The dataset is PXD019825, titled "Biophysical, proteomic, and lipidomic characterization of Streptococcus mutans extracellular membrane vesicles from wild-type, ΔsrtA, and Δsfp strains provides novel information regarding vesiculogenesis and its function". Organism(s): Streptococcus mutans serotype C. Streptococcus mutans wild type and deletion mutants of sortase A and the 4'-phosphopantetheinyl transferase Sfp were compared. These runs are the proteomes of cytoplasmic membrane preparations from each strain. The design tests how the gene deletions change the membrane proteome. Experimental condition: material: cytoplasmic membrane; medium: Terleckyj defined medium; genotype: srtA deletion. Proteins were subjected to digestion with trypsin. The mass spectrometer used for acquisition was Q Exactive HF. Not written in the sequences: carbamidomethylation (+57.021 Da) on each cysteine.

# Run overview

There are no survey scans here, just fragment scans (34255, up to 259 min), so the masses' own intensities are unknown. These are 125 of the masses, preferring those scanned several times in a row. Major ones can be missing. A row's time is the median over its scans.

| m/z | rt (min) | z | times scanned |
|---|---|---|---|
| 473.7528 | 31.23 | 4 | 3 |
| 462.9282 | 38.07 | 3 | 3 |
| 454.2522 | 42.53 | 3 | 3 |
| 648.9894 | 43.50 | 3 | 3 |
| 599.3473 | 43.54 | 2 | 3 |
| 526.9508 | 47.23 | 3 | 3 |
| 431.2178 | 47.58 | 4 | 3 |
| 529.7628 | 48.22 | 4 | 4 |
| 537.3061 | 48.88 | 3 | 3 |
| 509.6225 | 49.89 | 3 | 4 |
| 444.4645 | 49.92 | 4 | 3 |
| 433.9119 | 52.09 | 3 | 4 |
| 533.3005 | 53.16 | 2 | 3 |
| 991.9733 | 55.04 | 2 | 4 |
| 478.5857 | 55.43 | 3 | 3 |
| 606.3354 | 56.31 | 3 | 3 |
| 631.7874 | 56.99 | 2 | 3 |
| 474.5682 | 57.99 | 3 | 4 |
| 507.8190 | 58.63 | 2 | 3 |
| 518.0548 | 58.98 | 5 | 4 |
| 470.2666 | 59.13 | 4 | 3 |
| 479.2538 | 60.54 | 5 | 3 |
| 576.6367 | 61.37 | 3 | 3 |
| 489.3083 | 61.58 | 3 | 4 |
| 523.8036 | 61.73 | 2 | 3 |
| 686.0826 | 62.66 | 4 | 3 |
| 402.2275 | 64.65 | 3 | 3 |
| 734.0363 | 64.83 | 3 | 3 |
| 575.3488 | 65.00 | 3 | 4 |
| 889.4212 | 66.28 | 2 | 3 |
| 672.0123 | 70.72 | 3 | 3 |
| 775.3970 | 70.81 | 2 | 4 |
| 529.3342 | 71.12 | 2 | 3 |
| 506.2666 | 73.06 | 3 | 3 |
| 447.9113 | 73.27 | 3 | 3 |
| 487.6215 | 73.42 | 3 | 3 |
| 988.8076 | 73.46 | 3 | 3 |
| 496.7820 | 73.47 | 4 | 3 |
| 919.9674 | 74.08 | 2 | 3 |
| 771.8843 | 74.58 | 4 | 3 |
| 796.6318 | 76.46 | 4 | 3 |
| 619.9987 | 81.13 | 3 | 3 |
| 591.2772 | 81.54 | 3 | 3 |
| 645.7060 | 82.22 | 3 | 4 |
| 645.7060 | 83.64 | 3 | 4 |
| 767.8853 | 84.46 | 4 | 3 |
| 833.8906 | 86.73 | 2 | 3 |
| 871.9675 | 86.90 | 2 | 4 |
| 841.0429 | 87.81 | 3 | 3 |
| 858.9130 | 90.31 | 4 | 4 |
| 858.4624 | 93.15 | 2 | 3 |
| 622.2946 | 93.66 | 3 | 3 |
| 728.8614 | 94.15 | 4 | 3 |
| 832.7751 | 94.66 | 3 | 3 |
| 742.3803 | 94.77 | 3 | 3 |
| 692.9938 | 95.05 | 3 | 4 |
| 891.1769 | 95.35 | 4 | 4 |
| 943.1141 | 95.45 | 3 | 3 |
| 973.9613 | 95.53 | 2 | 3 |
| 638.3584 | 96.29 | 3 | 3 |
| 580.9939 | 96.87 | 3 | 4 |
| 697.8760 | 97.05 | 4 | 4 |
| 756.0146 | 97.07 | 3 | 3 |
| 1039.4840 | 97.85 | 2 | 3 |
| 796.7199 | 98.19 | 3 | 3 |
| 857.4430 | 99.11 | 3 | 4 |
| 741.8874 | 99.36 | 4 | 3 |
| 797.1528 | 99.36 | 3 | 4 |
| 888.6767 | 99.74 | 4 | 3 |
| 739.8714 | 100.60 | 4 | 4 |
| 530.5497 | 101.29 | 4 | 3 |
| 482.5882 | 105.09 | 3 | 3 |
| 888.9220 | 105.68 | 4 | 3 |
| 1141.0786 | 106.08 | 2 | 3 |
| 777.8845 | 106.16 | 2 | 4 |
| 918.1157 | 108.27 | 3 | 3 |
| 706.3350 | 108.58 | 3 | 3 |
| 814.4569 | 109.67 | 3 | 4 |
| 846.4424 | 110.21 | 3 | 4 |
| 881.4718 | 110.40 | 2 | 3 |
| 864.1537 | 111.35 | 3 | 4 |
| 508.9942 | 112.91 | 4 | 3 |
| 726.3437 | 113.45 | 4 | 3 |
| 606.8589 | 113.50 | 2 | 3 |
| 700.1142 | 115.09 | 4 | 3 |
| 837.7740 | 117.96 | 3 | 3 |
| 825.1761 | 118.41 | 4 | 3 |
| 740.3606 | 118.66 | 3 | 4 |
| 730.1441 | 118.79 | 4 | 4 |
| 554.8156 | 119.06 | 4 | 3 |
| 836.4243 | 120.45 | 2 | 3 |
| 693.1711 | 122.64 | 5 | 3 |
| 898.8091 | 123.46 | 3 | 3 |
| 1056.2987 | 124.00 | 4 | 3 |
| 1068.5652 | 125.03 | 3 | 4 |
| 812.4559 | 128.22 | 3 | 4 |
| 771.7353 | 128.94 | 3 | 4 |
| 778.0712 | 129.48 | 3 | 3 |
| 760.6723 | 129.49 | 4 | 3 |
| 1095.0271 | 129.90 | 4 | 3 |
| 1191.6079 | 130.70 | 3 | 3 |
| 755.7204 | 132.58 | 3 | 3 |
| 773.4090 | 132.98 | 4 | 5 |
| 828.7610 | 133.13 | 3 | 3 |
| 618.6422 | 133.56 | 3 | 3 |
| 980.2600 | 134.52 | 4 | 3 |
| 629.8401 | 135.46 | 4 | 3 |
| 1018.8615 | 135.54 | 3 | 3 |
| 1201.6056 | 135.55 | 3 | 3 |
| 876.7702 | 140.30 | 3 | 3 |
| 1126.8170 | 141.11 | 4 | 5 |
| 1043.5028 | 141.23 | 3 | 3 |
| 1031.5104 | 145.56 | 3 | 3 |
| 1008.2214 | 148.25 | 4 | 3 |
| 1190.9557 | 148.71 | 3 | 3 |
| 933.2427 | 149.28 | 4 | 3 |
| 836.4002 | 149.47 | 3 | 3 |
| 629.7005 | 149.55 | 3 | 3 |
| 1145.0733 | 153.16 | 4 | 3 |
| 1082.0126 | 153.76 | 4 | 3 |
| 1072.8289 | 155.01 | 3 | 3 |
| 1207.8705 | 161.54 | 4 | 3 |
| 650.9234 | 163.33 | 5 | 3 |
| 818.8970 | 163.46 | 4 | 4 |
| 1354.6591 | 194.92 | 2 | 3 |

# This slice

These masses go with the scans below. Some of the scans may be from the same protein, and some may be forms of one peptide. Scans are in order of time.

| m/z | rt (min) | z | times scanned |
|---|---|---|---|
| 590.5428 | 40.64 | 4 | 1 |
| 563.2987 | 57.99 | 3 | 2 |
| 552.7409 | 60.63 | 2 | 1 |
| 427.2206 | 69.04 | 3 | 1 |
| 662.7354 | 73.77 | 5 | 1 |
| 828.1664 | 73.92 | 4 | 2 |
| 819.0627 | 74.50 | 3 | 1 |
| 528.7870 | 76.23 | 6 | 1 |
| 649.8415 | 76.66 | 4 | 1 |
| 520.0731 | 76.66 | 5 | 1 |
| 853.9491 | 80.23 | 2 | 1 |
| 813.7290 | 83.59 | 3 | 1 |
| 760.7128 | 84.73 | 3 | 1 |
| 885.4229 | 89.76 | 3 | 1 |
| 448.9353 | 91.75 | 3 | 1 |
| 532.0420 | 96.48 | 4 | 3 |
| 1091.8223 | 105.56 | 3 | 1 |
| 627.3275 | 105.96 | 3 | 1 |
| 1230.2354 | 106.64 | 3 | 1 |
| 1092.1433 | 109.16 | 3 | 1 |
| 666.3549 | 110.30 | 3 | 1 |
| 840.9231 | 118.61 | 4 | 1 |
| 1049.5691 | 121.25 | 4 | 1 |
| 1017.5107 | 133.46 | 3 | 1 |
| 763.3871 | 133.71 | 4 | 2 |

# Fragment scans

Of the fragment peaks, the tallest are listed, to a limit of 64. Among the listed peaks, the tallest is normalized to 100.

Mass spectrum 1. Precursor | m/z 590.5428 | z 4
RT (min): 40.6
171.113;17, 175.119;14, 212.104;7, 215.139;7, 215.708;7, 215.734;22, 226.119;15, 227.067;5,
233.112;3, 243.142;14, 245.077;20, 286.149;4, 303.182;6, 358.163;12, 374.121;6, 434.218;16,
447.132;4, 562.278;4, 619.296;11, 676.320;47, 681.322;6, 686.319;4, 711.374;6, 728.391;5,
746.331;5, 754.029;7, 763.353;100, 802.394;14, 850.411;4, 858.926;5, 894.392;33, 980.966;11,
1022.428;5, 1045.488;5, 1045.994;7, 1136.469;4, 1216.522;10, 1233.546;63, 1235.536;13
Annotation: 171.113 int(GL), 175.119 y1, 212.104 int(PN), 227.067 int(ED-H2O), 245.077 int(ED), 286.149 y2-NH3, 303.182 y2, 358.163 int(LED), 374.121 int(EDE), 434.218 y3, 562.278 y4, 619.296 y5, 676.320 y6, 681.322 y12 2+, 746.331 y7-NH3, 754.029 y20 3+, 763.353 y7, 802.394 y14 2+, 850.411 y15-NH3 2+, 858.926 y15 2+, 894.392 y8, 980.966 y17 2+, 1045.488 y18 2+, 1045.994 y18 2+ isotope, 1216.522 y11-NH3, 1233.546 y11
Likeliest peptide: VGLEDEINKKPNQMSGGQMQR
Match confidence: near certain

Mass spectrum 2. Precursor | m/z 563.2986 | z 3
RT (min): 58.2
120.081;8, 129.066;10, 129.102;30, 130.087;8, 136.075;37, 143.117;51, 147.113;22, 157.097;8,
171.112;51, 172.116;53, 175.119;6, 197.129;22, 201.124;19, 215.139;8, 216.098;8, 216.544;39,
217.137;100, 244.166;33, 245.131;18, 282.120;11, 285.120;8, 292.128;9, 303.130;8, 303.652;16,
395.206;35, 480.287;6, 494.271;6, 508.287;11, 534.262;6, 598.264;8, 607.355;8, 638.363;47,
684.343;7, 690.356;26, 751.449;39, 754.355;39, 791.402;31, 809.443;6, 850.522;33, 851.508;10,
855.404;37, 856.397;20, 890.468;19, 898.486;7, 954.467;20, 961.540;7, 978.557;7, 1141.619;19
Annotation: 129.102 y1-H2O, 130.087 y1-NH3, 136.075 immonium Y, 147.113 y1, 217.137 a2, 244.166 y2, 245.131 b2, 282.120 int(SGH), 285.120 int(SSQ-H2O), 303.130 int(SSQ), 395.206 int(ISGH), 638.363 y6, 751.449 y7, 850.522 y8, 961.540 y9-NH3, 978.557 y9, 1141.619 y10
Likeliest peptide: MLSSQYQVISGHLPK
Match confidence: near certain

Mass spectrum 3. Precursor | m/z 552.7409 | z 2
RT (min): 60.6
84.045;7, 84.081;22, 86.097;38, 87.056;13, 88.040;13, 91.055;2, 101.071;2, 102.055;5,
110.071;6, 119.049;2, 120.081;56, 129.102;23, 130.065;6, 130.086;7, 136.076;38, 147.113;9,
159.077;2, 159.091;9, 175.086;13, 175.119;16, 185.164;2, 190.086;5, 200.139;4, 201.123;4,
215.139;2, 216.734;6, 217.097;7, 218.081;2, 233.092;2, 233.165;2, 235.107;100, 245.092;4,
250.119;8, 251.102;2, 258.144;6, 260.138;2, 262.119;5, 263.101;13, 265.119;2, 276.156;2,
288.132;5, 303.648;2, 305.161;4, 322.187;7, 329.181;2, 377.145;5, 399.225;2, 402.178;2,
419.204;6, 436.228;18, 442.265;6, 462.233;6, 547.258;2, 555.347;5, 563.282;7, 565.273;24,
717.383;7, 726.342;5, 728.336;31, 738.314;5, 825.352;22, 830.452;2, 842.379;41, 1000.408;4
Annotation: 84.045 immonium E-H2O, 87.056 immonium N, 88.040 a1, 102.055 immonium E, 120.081 immonium F, 136.076 immonium Y, 175.119 y1, 235.107 a2, 245.092 b2-H2O, 262.119 int(FN), 263.101 b2, 305.161 y2-NH3, 322.187 y2, 377.145 b3, 419.204 y3-NH3, 436.228 y3, 547.258 y4-H2O, 565.273 y4, 728.336 y5, 825.352 y6-NH3, 842.379 y6
Likeliest peptide: DFNYENFR
Match confidence: near certain

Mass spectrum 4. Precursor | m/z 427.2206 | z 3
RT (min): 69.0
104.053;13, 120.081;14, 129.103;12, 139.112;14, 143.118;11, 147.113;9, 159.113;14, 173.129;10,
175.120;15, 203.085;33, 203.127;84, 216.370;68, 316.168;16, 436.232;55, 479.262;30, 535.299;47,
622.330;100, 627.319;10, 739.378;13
Annotation: 104.053 immonium M, 120.081 immonium F, 175.120 y1, 203.085 b2, 316.168 b3, 436.232 y3, 535.299 y4, 622.330 y5
Likeliest peptide: MALENVSVNFR
Match confidence: near certain

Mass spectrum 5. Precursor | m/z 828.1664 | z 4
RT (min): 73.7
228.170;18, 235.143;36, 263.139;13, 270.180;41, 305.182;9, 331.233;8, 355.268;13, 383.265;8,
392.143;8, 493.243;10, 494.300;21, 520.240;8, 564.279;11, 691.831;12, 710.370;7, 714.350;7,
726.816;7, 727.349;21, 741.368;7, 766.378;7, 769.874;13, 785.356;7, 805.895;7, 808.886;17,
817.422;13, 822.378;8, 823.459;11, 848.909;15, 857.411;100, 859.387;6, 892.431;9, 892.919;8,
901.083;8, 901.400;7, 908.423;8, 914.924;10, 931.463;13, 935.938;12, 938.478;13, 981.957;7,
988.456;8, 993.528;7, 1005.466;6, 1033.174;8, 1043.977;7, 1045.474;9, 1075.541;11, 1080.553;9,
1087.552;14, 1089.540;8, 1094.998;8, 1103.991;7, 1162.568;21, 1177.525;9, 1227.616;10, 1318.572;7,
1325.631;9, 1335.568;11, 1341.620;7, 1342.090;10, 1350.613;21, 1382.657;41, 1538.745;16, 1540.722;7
Annotation: 228.170 int(VK), 270.180 b3, 331.233 y3, 355.268 a4, 383.265 b4, 494.300 y4, 691.831 y12 2+, 710.370 y6, 741.368 y13 2+, 769.874 y14 2+, 823.459 y7, 848.909 y16 2+, 892.431 y17 2+, 935.938 y18 2+, 938.478 y8, 1033.174 y30 3+, 1043.977 y20 2+, 1075.541 y9, 1162.568 y10, 1325.631 y11, 1341.620 y26-H2O 2+, 1342.090 y26-NH3 2+, 1350.613 y26 2+, 1382.657 y12, 1538.745 y14, 1540.722 y30-NH3 2+
Likeliest peptide: IVGIVKPQEGTTSESSSAGVGYSHDLTDYLAK
Match confidence: near certain

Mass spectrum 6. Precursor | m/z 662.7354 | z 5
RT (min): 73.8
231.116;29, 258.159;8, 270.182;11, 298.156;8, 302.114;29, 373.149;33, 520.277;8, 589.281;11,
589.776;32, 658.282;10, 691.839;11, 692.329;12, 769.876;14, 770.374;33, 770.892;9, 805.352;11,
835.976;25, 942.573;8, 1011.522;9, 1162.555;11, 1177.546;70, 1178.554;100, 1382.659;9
Same neutral mass as scan 5, at another charge and at about the same time. Shared peaks include scan 5's b3, y12, y12 2+ and y14 2+.
Annotation: 270.182 b3, 691.839 y12 2+, 769.876 y14 2+, 1382.659 y12
Likeliest peptide: IVGIVKPQEGTTSESSSAGVGYSHDLTDYLAK
Match confidence: toss-up

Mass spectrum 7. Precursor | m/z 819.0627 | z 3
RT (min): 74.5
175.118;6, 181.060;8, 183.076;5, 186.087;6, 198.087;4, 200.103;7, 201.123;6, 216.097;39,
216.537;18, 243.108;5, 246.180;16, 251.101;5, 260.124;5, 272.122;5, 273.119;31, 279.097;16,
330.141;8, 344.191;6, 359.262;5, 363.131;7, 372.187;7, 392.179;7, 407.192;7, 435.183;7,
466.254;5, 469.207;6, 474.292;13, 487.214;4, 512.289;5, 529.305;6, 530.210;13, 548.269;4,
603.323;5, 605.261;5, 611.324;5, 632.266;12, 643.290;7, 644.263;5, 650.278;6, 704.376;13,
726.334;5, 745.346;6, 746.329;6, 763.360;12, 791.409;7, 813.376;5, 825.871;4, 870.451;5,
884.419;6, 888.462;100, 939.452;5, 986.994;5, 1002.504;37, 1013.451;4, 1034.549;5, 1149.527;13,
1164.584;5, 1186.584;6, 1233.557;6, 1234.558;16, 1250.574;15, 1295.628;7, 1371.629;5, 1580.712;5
Annotation: 186.087 int(QG), 198.087 b2-H2O, 201.123 int(IS), 216.097 b2, 243.108 int(GGQ), 246.180 y2, 251.101 int(DY-CO), 272.122 int(GVD), 273.119 b3, 279.097 int(DY), 330.141 int(SGGQ), 344.191 a4, 359.262 y3, 363.131 int(TM[+15.9949]N), 372.187 b4, 392.179 int(DYI), 435.183 int(GVDY), 469.207 b5-H2O, 474.292 y4, 487.214 b5, 530.210 int(PSTED), 603.323 y5, 632.266 b6-H2O, 643.290 int(PSTEDI), 650.278 b6, 704.376 y6, 745.346 b7-H2O, 746.329 b7-NH3, 763.360 b7, 791.409 y7, 813.376 parent-NH3 3+, 870.451 y8-H2O, 888.462 y8, 1002.504 y9, 1149.527 y10, 1186.584 y11-CH4SO, 1233.557 y11-NH3, 1250.574 y11
Likeliest peptide: SQGVDYIISGGQTM[+15.9949]NPSTEDIVK
Match confidence: near certain

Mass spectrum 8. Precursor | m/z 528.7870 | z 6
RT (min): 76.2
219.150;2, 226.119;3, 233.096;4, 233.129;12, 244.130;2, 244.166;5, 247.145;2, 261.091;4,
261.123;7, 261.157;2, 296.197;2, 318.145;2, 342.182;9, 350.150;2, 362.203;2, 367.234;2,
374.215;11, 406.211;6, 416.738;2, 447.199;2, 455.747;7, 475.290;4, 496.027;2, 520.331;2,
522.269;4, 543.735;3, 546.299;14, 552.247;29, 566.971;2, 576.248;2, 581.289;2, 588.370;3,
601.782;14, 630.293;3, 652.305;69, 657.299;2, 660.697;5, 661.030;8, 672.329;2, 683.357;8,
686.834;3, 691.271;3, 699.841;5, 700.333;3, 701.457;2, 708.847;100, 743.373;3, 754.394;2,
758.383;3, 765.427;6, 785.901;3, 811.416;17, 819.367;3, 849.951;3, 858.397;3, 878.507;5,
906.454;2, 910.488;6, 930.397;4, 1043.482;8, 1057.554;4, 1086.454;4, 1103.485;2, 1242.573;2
Annotation: -
Likeliest peptide: unidentified

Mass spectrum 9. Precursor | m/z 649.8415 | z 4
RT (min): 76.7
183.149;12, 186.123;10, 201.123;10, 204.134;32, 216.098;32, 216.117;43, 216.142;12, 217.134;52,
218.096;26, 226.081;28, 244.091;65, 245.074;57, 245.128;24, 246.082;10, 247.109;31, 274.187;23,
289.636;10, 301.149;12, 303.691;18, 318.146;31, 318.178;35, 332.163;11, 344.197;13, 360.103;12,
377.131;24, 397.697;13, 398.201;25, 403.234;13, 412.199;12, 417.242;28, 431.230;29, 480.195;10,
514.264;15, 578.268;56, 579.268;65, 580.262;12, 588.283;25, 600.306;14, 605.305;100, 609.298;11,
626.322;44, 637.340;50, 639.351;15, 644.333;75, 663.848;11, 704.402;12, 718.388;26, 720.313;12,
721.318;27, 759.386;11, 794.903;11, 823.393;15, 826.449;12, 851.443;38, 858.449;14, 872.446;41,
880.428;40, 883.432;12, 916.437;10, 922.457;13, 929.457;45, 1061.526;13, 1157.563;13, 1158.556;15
Annotation: 186.123 y2-H2O, 204.134 y2, 301.149 y3-NH3, 318.178 y3, 417.242 y4, 588.283 y6-NH3, 605.305 y6, 626.322 b6-H2O, 644.333 b6, 663.848 y12 2+, 718.388 y7, 872.446 b8, 883.432 b16 2+, 929.457 b9, 1061.526 y10, 1157.563 b11
Likeliest peptide: AVRDTTIDGLDIHKDDILGMVNGK
Match confidence: near certain
Further peaks fit a co-eluting peptide: VM[+15.9949]ALM[+15.9949]PFVNED [z=2] - 247.109 b2, 318.146 b3, 377.131 y3, 431.230 b4, 578.268 b5, 720.313 y6

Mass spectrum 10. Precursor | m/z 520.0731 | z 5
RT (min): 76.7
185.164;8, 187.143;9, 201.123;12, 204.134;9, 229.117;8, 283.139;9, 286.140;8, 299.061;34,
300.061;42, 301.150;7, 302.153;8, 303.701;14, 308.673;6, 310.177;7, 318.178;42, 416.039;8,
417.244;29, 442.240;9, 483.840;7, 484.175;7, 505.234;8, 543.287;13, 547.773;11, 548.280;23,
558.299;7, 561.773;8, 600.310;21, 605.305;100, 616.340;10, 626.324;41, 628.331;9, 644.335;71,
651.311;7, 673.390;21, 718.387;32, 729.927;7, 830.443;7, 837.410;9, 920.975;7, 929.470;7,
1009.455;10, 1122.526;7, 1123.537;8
The same neutral mass as scan 9, in a different charge state and at about the same time. Recurring here: that scan's b6, b9, y2, y3, y4, y6 and y7.
Annotation: 201.123 int(ID-CO), 204.134 y2, 229.117 int(ID), 286.140 int(IDG), 301.150 y3-NH3, 302.153 int(LGM), 318.178 y3, 417.244 y4, 442.240 b4, 543.287 b5, 548.280 y5, 605.305 y6, 616.340 a6, 626.324 b6-H2O, 644.335 b6, 718.387 y7, 929.470 b9
Likeliest peptide: AVRDTTIDGLDIHKDDILGMVNGK
Match confidence: very likely

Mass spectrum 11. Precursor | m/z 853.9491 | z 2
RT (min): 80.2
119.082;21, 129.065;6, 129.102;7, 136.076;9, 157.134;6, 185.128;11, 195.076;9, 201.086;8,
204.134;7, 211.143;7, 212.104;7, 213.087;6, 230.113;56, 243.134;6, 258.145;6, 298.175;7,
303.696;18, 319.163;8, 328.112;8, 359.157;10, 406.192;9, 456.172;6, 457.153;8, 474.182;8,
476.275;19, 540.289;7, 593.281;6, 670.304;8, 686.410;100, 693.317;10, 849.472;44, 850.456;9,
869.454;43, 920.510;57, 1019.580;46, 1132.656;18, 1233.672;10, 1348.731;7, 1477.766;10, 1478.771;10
Annotation: 129.102 y1-H2O, 136.076 immonium Y, 211.143 int(PL), 212.104 b2-H2O, 213.087 b2-NH3, 230.113 b2, 243.134 int(IE), 258.145 y2-H2O, 298.175 int(PLS), 359.157 b3, 456.172 b4-H2O, 457.153 b4-NH3, 474.182 b4, 476.275 y4, 670.304 b6-H2O, 686.410 y6, 849.472 y7, 920.510 y8, 1019.580 y9, 1132.656 y10, 1348.731 y12, 1477.766 y13, 1478.771 y13 isotope
Likeliest peptide: TQEDTLVAYPLSIEK
Match confidence: near certain

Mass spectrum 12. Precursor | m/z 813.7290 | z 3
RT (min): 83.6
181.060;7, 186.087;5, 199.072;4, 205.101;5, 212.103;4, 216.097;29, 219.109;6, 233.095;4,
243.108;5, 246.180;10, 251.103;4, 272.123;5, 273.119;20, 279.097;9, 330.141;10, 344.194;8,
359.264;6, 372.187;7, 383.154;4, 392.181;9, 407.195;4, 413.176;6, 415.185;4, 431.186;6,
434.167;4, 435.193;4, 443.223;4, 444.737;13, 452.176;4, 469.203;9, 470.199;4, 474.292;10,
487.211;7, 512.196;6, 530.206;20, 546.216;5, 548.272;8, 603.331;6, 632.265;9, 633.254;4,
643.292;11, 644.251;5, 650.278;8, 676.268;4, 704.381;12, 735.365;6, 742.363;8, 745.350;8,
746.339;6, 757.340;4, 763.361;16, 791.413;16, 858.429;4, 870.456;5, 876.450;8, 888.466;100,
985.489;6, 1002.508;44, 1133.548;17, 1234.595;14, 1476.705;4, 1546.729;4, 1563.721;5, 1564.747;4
Compared with scan 7, this peptide measures about 16.00 Da lighter. Recurring here: that scan's y2, y3, y4, y5, y6, y7, y8 and y9. Shifted by that mass: that scan's y10 to 1133.548, y11 to 1234.595.
Annotation: 186.087 int(QG), 199.072 b2-NH3, 205.101 int(TM-CO), 212.103 int(NP), 216.097 b2, 233.095 int(TM), 243.108 int(GGQ), 246.180 y2, 251.103 int(DY-CO), 272.123 int(GVD), 273.119 b3, 279.097 int(DY), 330.141 int(SGGQ), 344.194 a4, 359.264 y3, 372.187 b4, 392.181 int(DYI), 415.185 int(PSTE), 444.737 y8 2+, 469.203 b5-H2O, 474.292 y4, 487.211 b5, 530.206 int(PSTED), 603.331 y5, 632.265 b6-H2O, 633.254 b6-NH3, 643.292 int(PSTEDI), 650.278 b6, 704.381 y6, 735.365 a7, 745.350 b7-H2O, 746.339 b7-NH3, 763.361 b7, 791.413 y7, 858.429 b8-H2O, 870.456 y8-H2O, 876.450 b8, 888.466 y8, 985.489 y9-NH3, 1002.508 y9, 1133.548 y10, 1234.595 y11, 1476.705 y14, 1563.721 y15
Likeliest peptide: SQGVDYIISGGQTMNPSTEDIVK
Match confidence: near certain

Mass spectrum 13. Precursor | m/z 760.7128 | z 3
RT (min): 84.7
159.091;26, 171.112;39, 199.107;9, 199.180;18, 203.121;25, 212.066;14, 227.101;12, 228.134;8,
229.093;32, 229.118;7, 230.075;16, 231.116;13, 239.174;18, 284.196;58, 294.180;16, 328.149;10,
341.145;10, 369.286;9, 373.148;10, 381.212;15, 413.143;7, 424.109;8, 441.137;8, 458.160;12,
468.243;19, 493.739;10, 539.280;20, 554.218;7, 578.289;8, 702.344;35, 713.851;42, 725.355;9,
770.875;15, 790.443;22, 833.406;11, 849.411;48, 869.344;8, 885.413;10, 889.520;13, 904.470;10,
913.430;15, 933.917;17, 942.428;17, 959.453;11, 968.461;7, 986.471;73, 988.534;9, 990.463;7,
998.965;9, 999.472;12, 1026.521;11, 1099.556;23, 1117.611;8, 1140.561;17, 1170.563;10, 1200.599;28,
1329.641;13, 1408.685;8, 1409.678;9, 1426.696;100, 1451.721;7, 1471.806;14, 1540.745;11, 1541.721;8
Annotation: 171.112 b2, 199.107 int(PE-CO), 227.101 int(PE), 229.093 int(NN), 229.118 int(ID), 230.075 int(DN), 284.196 b3, 294.180 y2, 328.149 int(PET), 341.145 int(NPE), 381.212 y3, 458.160 int(DNNN), 468.243 y4, 493.739 y8 2+, 539.280 y5, 578.289 int(PETIH), 702.344 y6, 713.851 y12 2+, 725.355 int(PETIHF), 770.875 y13 2+, 849.411 y7, 933.917 y16-NH3 2+, 942.428 y16 2+, 968.461 y8-H2O, 986.471 y8, 990.463 y17-NH3 2+, 998.965 y17 2+, 999.472 y17 2+ isotope, 1099.556 y9, 1140.561 parent 2+, 1200.599 y10, 1329.641 y11, 1408.685 y12-H2O, 1409.678 y12-NH3, 1426.696 y12, 1540.745 y13
Likeliest peptide: IGIIDNNNPETIHFYASSFK
Match confidence: near certain

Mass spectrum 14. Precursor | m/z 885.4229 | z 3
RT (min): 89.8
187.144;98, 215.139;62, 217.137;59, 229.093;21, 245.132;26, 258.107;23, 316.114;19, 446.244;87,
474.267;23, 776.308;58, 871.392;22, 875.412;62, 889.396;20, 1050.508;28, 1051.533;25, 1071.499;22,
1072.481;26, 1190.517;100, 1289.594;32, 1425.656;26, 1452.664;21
Annotation: 187.144 int(TI-CO), 215.139 int(TI), 217.137 a2, 245.132 b2, 258.107 int(QE), 316.114 int(AED), 474.267 y4, 776.308 b7, 871.392 b8-H2O, 875.412 y8, 889.396 b8, 1071.499 b10-H2O, 1190.517 y11, 1289.594 y12, 1452.664 y13
Likeliest peptide: MIAEDSEIVTIYVGEEGSQEQAQK
Match confidence: very likely

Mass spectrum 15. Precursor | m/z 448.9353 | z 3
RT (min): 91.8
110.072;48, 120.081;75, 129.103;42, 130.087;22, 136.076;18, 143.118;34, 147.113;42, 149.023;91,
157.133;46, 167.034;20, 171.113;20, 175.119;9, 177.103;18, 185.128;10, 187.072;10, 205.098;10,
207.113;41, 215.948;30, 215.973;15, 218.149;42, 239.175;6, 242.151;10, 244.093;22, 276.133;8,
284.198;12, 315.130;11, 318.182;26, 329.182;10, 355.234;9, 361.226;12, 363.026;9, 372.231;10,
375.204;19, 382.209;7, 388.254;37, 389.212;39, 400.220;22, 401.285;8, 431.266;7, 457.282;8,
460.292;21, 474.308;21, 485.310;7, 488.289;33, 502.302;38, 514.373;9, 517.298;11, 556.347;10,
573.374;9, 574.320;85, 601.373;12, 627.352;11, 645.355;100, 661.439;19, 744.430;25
Annotation: 120.081 immonium F, 129.103 y1-H2O, 130.087 y1-NH3, 143.118 int(GI-CO), 147.113 y1, 157.133 int(IA-CO), 171.113 int(GI), 177.103 a2, 185.128 int(IA), 187.072 int(GE), 205.098 b2, 218.149 y2, 242.151 int(GLA), 244.093 int(GEG), 284.198 int(GII), 315.130 int(AGEG), 318.182 b3, 355.234 int(GIIA), 388.254 y4, 431.266 b4, 474.308 a5, 502.302 b5, 517.298 y5, 573.374 a6, 574.320 y6, 601.373 b6, 627.352 y7-H2O, 645.355 y7, 744.430 y8
Likeliest peptide: FGIIAVVAGEGLAK
Match confidence: near certain

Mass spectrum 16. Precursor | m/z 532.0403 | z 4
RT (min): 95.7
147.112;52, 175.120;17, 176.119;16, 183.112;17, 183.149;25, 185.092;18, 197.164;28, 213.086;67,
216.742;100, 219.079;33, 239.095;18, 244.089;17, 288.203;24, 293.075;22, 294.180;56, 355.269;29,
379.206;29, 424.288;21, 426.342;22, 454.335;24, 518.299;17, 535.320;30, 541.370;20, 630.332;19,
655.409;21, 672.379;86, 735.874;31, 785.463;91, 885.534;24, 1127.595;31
Annotation: 147.112 y1, 185.092 int(PD-CO), 213.086 int(PD), 244.089 int(DQ), 294.180 y2, 355.269 b3, 379.206 int(LHQ), 426.342 a4, 454.335 b4, 518.299 y4-NH3, 535.320 y4, 541.370 b5, 655.409 b6, 672.379 y5, 735.874 y12 2+, 785.463 y6
Likeliest peptide: KILVSNPDMDQVLHQLFK
Match confidence: near certain

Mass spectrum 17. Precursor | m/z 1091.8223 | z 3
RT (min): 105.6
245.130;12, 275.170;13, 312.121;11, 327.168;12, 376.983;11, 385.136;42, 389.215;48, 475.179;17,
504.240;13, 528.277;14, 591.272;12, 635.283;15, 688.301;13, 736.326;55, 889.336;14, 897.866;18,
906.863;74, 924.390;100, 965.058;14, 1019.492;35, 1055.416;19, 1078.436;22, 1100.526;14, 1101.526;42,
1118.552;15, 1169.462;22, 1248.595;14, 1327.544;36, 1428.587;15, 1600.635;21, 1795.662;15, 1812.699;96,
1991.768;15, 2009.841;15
Annotation: 245.130 int(FP), 275.170 y3, 312.121 b3-NH3, 385.136 int(PDGD), 389.215 y4, 475.179 b4-NH3, 504.240 y5, 591.272 b5, 635.283 y6, 688.301 b6-NH3, 736.326 y7, 897.866 y18-H2O 2+, 906.863 y18 2+, 924.390 y9, 1019.492 b9, 1055.416 y10, 1100.526 b10-H2O, 1101.526 b10-NH3, 1118.552 b10, 1169.462 y11, 1248.595 b11-NH3, 1327.544 y13, 1428.587 y14, 1600.635 y16, 1795.662 y18-NH3, 1812.699 y18
Likeliest peptide: QAEYVNSLNVFPVPDGDTGTNMGMTMDNGAK
Match confidence: near certain

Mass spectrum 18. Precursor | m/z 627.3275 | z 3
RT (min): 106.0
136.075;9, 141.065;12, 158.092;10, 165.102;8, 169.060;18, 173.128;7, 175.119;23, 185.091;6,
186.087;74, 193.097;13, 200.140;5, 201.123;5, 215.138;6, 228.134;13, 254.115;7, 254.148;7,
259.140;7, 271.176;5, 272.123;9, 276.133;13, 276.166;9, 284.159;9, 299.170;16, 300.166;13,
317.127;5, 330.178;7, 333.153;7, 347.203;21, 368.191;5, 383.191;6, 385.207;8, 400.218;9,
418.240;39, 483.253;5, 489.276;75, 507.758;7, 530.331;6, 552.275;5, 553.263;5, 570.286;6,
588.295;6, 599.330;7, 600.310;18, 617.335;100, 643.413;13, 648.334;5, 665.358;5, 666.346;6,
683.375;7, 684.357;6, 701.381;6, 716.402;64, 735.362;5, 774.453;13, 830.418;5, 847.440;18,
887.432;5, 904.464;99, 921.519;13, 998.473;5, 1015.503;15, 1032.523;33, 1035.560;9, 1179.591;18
Annotation: 158.092 a2, 165.102 y3-H2O 2+, 169.060 b2-NH3, 173.128 int(SL-CO), 175.119 y1, 186.087 b2, 200.140 int(NI-CO), 201.123 int(SL), 215.138 int(IT), 228.134 int(NI), 259.140 y2-NH3, 271.176 a3, 276.133 int(FQ), 276.166 y2, 299.170 b3, 300.166 y6-H2O 2+, 317.127 int(QGM), 330.178 y3-NH3, 333.153 int(FQG), 347.203 y3, 383.191 b4-NH3, 400.218 b4, 418.240 y4, 483.253 b5-H2O, 489.276 y5, 507.758 y10-H2O 2+, 570.286 b6-H2O, 588.295 b6, 599.330 y6-H2O, 600.310 y6-NH3, 617.335 y6, 683.375 b7-H2O, 684.357 b7-NH3, 701.381 b7, 716.402 y7, 830.418 y8-NH3, 847.440 y8, 887.432 y9-NH3, 904.464 y9, 1032.523 y10, 1179.591 y11
Likeliest peptide: ANITTSLFQGMVQAAATR
Match confidence: near certain

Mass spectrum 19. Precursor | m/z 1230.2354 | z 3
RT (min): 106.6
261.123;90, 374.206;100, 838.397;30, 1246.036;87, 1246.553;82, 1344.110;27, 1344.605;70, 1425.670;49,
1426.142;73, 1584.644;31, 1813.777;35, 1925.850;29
Annotation: 261.123 int(YP), 374.206 int(PYL), 838.397 y7, 1246.036 b21 2+, 1344.110 b23 2+, 1344.605 b23 2+ isotope, 1425.670 b24 2+, 1426.142 y24-H2O 2+, 1584.644 b13, 1925.850 b16
Likeliest peptide: LAEDFENQHEEIEVEIHQGDQPVYPYLMSVE with an M+1 precursor
Match confidence: toss-up

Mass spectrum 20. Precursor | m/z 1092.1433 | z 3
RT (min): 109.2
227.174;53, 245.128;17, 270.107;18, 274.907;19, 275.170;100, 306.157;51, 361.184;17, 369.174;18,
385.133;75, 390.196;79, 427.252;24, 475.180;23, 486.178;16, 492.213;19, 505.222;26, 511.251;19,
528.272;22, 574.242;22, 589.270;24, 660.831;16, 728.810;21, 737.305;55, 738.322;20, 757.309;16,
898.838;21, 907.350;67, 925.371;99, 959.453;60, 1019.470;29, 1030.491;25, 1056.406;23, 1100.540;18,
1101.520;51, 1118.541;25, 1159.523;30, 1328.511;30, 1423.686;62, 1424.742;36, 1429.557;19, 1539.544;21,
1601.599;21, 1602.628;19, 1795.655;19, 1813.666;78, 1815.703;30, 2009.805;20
Compared with scan 17, this peptide measures about 0.96 Da heavier. The peaks in common include scan 17's b9, b10 and y3. Shifted by that mass: scan 17's y7 to 737.305, y9 to 925.371, y13 to 1328.511, y14 to 1429.557, y16 to 1601.599.
Annotation: 245.128 int(FP), 270.107 int(PDG), 275.170 y3, 361.184 int(NVF), 369.174 int(VPDG), 385.133 int(PDGD), 390.196 y4, 475.180 b4-NH3, 486.178 int(PDGDT), 492.213 b4, 505.222 y5, 574.242 b5-NH3, 737.305 y7, 898.838 y18-NH3 2+, 907.350 y18 2+, 925.371 y9, 1019.470 b9, 1056.406 y10, 1100.540 b10-H2O, 1101.520 b10-NH3, 1118.541 b10, 1328.511 y13, 1429.557 y14, 1601.599 y16, 1795.655 y18-H2O, 1813.666 y18, 2009.805 y20
Likeliest peptide: QAEYVNSLNVFPVPDGDTGTNMGMTMDN[+0.9840]GAK
Match confidence: very likely

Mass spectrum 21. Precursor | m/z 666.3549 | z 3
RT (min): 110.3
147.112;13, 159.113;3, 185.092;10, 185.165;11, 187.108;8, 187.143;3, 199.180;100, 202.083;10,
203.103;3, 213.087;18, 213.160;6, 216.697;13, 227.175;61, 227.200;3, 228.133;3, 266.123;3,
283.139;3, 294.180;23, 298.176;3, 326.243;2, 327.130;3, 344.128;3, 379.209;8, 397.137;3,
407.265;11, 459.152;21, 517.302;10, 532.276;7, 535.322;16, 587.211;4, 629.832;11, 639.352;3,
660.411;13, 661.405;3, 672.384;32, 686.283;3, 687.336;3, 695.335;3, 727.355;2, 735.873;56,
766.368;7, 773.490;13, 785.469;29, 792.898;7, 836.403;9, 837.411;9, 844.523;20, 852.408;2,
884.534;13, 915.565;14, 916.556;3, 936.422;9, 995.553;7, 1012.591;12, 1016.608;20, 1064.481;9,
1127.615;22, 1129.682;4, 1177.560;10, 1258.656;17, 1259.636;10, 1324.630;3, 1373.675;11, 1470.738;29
Against scan 16, the neutral mass is about 128.09 Da lighter. Shared peaks include that scan's y1, y2, y4, y5, y6 and y12 2+. Moved by the same mass: that scan's b3 to 227.175 (b2 here), b4 to 326.243 (b3 here).
Annotation: 147.112 y1, 159.113 int(VS-CO), 185.092 int(PD-CO), 185.165 int(LV-CO), 187.108 int(VS), 199.180 a2, 202.083 int(SN), 213.087 int(PD), 213.160 int(LV), 227.175 b2, 228.133 int(QV), 266.123 int(HQ), 294.180 y2, 326.243 b3, 327.130 int(NPD), 344.128 int(PDM), 379.209 int(LHQ), 407.265 y3, 459.152 int(PDMD), 535.322 y4, 587.211 int(PDMDQ), 629.832 y10 2+, 672.384 y5, 686.283 int(PDMDQV), 727.355 y12-NH3 2+, 735.873 y12 2+, 785.469 y6, 792.898 y13 2+, 836.403 y14 2+, 884.534 y7, 1012.591 y8, 1127.615 y9, 1258.656 y10, 1373.675 y11, 1470.738 y12
Likeliest peptide: ILVSNPDMDQVLHQLFK
Match confidence: near certain

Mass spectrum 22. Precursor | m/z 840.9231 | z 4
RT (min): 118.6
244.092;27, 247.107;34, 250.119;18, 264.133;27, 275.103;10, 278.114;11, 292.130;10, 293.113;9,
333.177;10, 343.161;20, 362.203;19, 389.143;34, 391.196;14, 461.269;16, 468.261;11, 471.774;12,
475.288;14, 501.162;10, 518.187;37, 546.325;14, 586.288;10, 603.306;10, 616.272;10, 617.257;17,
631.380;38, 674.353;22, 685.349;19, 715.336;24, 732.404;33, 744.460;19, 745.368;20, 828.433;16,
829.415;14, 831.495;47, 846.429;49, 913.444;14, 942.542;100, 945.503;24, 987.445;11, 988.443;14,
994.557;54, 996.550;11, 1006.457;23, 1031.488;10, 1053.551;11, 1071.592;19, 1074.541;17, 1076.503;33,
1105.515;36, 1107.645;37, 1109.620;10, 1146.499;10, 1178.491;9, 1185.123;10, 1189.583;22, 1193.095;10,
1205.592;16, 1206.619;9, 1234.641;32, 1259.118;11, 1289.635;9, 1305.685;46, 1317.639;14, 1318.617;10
Annotation: 244.092 int(NE), 250.119 int(YN-CO), 264.133 a2, 275.103 b2-NH3, 278.114 int(YN), 292.130 b2, 333.177 y3, 343.161 int(NEV), 389.143 b3-NH3, 461.269 y4, 518.187 b4-NH3, 616.272 b5-H2O, 617.257 b5-NH3, 631.380 y6, 715.336 b6-H2O, 744.460 y7, 828.433 b7-H2O, 829.415 b7-NH3, 831.495 y8, 846.429 b7, 987.445 b17-H2O 2+, 994.557 y9, 1031.488 b9-NH3, 1107.645 y10, 1146.499 b10-NH3
Likeliest peptide: QYNEVVLMADENNKIDDYVLYSLGIKDAK
Match confidence: very likely
Further peaks fit a co-eluting peptide: GLSAEQVSSM[+15.9949]VIAYEPIWAIGTGK [z=3] - 362.203 y4, 475.288 y5, 546.325 y6, 586.288 b6, 685.349 b7, 732.404 y7, 942.542 y9, 1006.457 b10, 1105.515 b11, 1234.641 y11, 1289.635 b13, 1305.685 y12

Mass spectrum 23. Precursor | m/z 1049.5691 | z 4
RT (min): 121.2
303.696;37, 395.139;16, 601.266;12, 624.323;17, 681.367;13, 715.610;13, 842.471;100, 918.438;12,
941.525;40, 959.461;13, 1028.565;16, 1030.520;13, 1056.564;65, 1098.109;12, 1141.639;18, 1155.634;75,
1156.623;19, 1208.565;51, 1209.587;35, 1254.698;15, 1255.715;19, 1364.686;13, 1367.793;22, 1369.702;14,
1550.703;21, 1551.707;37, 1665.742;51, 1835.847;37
Annotation: 681.367 int(PNNKNI), 842.471 y8, 941.525 y9, 1028.565 b10, 1056.564 y10, 1098.109 b20 2+, 1141.639 b11, 1155.634 y11, 1254.698 y12, 1367.793 b13, 1369.702 y13
Likeliest peptide: AIESVKAESIIILPNNKNIFMAAQSAADVVDVPAAVVETR with an M+1 precursor
Match confidence: toss-up

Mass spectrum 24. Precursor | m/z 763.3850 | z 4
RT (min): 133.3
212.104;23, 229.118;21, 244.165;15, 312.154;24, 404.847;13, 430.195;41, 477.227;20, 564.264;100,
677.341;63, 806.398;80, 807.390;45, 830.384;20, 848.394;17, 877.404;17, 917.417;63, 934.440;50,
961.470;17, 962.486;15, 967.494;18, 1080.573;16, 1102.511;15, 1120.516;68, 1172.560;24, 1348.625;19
Annotation: 229.118 b2, 477.227 y4, 564.264 y5, 677.341 y6, 830.384 b8-H2O, 848.394 b8, 917.417 y8-NH3, 934.440 y8, 961.470 b9, 1102.511 y9-H2O, 1120.516 y9, 1172.560 b11-H2O, 1348.625 y11
Likeliest peptide: DLKDTSTSIQTVVSNLDIWQELSSNEK
Match confidence: very likely

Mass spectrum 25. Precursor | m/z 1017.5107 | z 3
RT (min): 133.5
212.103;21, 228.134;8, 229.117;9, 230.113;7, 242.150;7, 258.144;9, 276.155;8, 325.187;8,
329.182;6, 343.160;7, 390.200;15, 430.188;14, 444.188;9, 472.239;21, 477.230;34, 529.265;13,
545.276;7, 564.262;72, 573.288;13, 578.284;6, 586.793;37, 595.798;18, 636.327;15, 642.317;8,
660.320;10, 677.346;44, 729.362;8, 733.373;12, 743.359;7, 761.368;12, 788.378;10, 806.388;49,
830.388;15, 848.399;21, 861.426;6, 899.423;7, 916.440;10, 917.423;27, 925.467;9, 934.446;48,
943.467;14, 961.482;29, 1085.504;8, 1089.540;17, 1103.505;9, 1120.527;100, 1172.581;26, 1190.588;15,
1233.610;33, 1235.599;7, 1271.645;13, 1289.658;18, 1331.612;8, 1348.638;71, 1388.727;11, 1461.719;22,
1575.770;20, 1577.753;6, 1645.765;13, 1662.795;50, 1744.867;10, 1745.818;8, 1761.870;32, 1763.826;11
The same neutral mass as scan 24, at another charge and at about the same time. The peaks in common include that scan's b8, b9, y4, y5, y6, y8, y9 and y11.
Annotation: 228.134 int(NL), 229.117 b2, 230.113 y4-H2O 2+, 242.150 int(IQ), 258.144 y2-H2O, 276.155 y2, 329.182 int(SIQ), 343.160 int(NLD), 390.200 y3, 444.188 int(WQE), 472.239 b4, 477.230 y4, 545.276 b10 2+, 564.262 y5, 573.288 b5, 586.793 b11-H2O 2+, 595.798 b11 2+, 636.327 b12-H2O 2+, 660.320 b6, 677.346 y6, 733.373 a7, 743.359 b7-H2O, 761.368 b7, 788.378 y13 2+, 806.388 y7, 830.388 b8-H2O, 848.399 b8, 916.440 y8-H2O, 917.423 y8-NH3, 934.446 y8, 943.467 b9-H2O, 961.482 b9, 1089.540 b10, 1103.505 y9-NH3, 1120.527 y9, 1172.581 b11-H2O, 1190.588 b11, 1233.610 y10, 1271.645 b12-H2O, 1289.658 b12, 1331.612 y11-NH3, 1348.638 y11, 1388.727 b13, 1461.719 y12, 1575.770 y13, 1645.765 y14-NH3, 1662.795 y14, 1761.870 y15
Likeliest peptide: DLKDTSTSIQTVVSNLDIWQELSSNEK
Match confidence: near certain

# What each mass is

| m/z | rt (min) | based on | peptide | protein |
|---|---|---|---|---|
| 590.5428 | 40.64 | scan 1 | VGLEDEINKKPNQMSGGQMQR | ATP-binding cassette domain-containing protein (A0AAX1K491) |
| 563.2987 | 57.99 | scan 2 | MLSSQYQVISGHLPK | ATP-binding cassette domain-containing protein (A0AAX1K491) |
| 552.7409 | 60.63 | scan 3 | DFNYENFR | DAK2 domain-containing protein (A0AAX1K0X4) |
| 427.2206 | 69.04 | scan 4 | MALENVSVNFR | ATP-binding cassette domain-containing protein (A0AAX1K491) |
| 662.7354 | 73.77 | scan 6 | IVGIVKPQEGTTSESSSAGVGYSHDLTDYLAK (uncertain) | ATP-binding cassette domain-containing protein (A0AAX1K491), if the peptide is right |
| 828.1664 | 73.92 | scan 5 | IVGIVKPQEGTTSESSSAGVGYSHDLTDYLAK | ATP-binding cassette domain-containing protein (A0AAX1K491) |
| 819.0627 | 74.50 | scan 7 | SQGVDYIISGGQTM[+15.9949]NPSTEDIVK | DAK2 domain-containing protein (A0AAX1K0X4) |
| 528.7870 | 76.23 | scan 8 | unlabelled | - |
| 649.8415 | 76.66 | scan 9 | AVRDTTIDGLDIHKDDILGMVNGK | DAK2 domain-containing protein (A0AAX1K0X4) |
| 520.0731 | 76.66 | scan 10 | AVRDTTIDGLDIHKDDILGMVNGK | DAK2 domain-containing protein (A0AAX1K0X4) |
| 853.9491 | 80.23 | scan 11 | TQEDTLVAYPLSIEK | ATP-binding cassette domain-containing protein (A0AAX1K491) |
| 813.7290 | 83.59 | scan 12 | SQGVDYIISGGQTMNPSTEDIVK | DAK2 domain-containing protein (A0AAX1K0X4) |
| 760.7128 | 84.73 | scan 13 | IGIIDNNNPETIHFYASSFK | ATP-binding cassette domain-containing protein (A0AAX1K491) |
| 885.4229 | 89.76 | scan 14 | MIAEDSEIVTIYVGEEGSQEQAQK | DAK2 domain-containing protein (A0AAX1K0X4) |
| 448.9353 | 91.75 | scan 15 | FGIIAVVAGEGLAK | DAK2 domain-containing protein (A0AAX1K0X4) |
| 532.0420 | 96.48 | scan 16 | KILVSNPDMDQVLHQLFK | DAK2 domain-containing protein (A0AAX1K0X4) |
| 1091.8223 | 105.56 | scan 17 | QAEYVNSLNVFPVPDGDTGTNMGMTMDNGAK | DAK2 domain-containing protein (A0AAX1K0X4) |
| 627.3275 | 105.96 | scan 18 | ANITTSLFQGMVQAAATR | DAK2 domain-containing protein (A0AAX1K0X4) |
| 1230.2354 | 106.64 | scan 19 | LAEDFENQHEEIEVEIHQGDQPVYPYLMSVE with an M+1 precursor (uncertain) | DAK2 domain-containing protein (A0AAX1K0X4), if the peptide is right |
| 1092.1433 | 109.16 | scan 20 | QAEYVNSLNVFPVPDGDTGTNMGMTMDN[+0.9840]GAK | DAK2 domain-containing protein (A0AAX1K0X4) |
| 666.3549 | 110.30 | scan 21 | ILVSNPDMDQVLHQLFK | DAK2 domain-containing protein (A0AAX1K0X4) |
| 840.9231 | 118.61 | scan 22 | QYNEVVLMADENNKIDDYVLYSLGIKDAK | ATP-binding cassette domain-containing protein (A0AAX1K491) |
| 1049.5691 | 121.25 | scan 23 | AIESVKAESIIILPNNKNIFMAAQSAADVVDVPAAVVETR with an M+1 precursor (uncertain) | DAK2 domain-containing protein (A0AAX1K0X4), if the peptide is right |
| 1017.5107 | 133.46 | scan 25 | DLKDTSTSIQTVVSNLDIWQELSSNEK | ATP-binding cassette domain-containing protein (A0AAX1K491) |
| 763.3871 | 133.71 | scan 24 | DLKDTSTSIQTVVSNLDIWQELSSNEK | ATP-binding cassette domain-containing protein (A0AAX1K491) |

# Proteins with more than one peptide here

- Scans 1, 2, 4, 5, 11, 13, 22, 24 and 25: 8 peptides of ATP-binding cassette domain-containing protein (IGS65_001580, A0AAX1K491). These scans cover residues 19-29, 129-149, 293-307, 406-476, 539-570 and 645-664 of its 842 residues. Scan 6 may belong here too.
- Scans 3, 7, 9, 10, 12, 14, 15, 16, 17, 18, 20 and 21: 9 peptides of DAK2 domain-containing protein (IGS65_006665, A0AAX1K0X4). These scans cover residues 2-19, 23-53, 260-267, 340-353, 357-379, 459-499 and 501-524 of its 555 residues. Scans 19 and 23 may belong here too.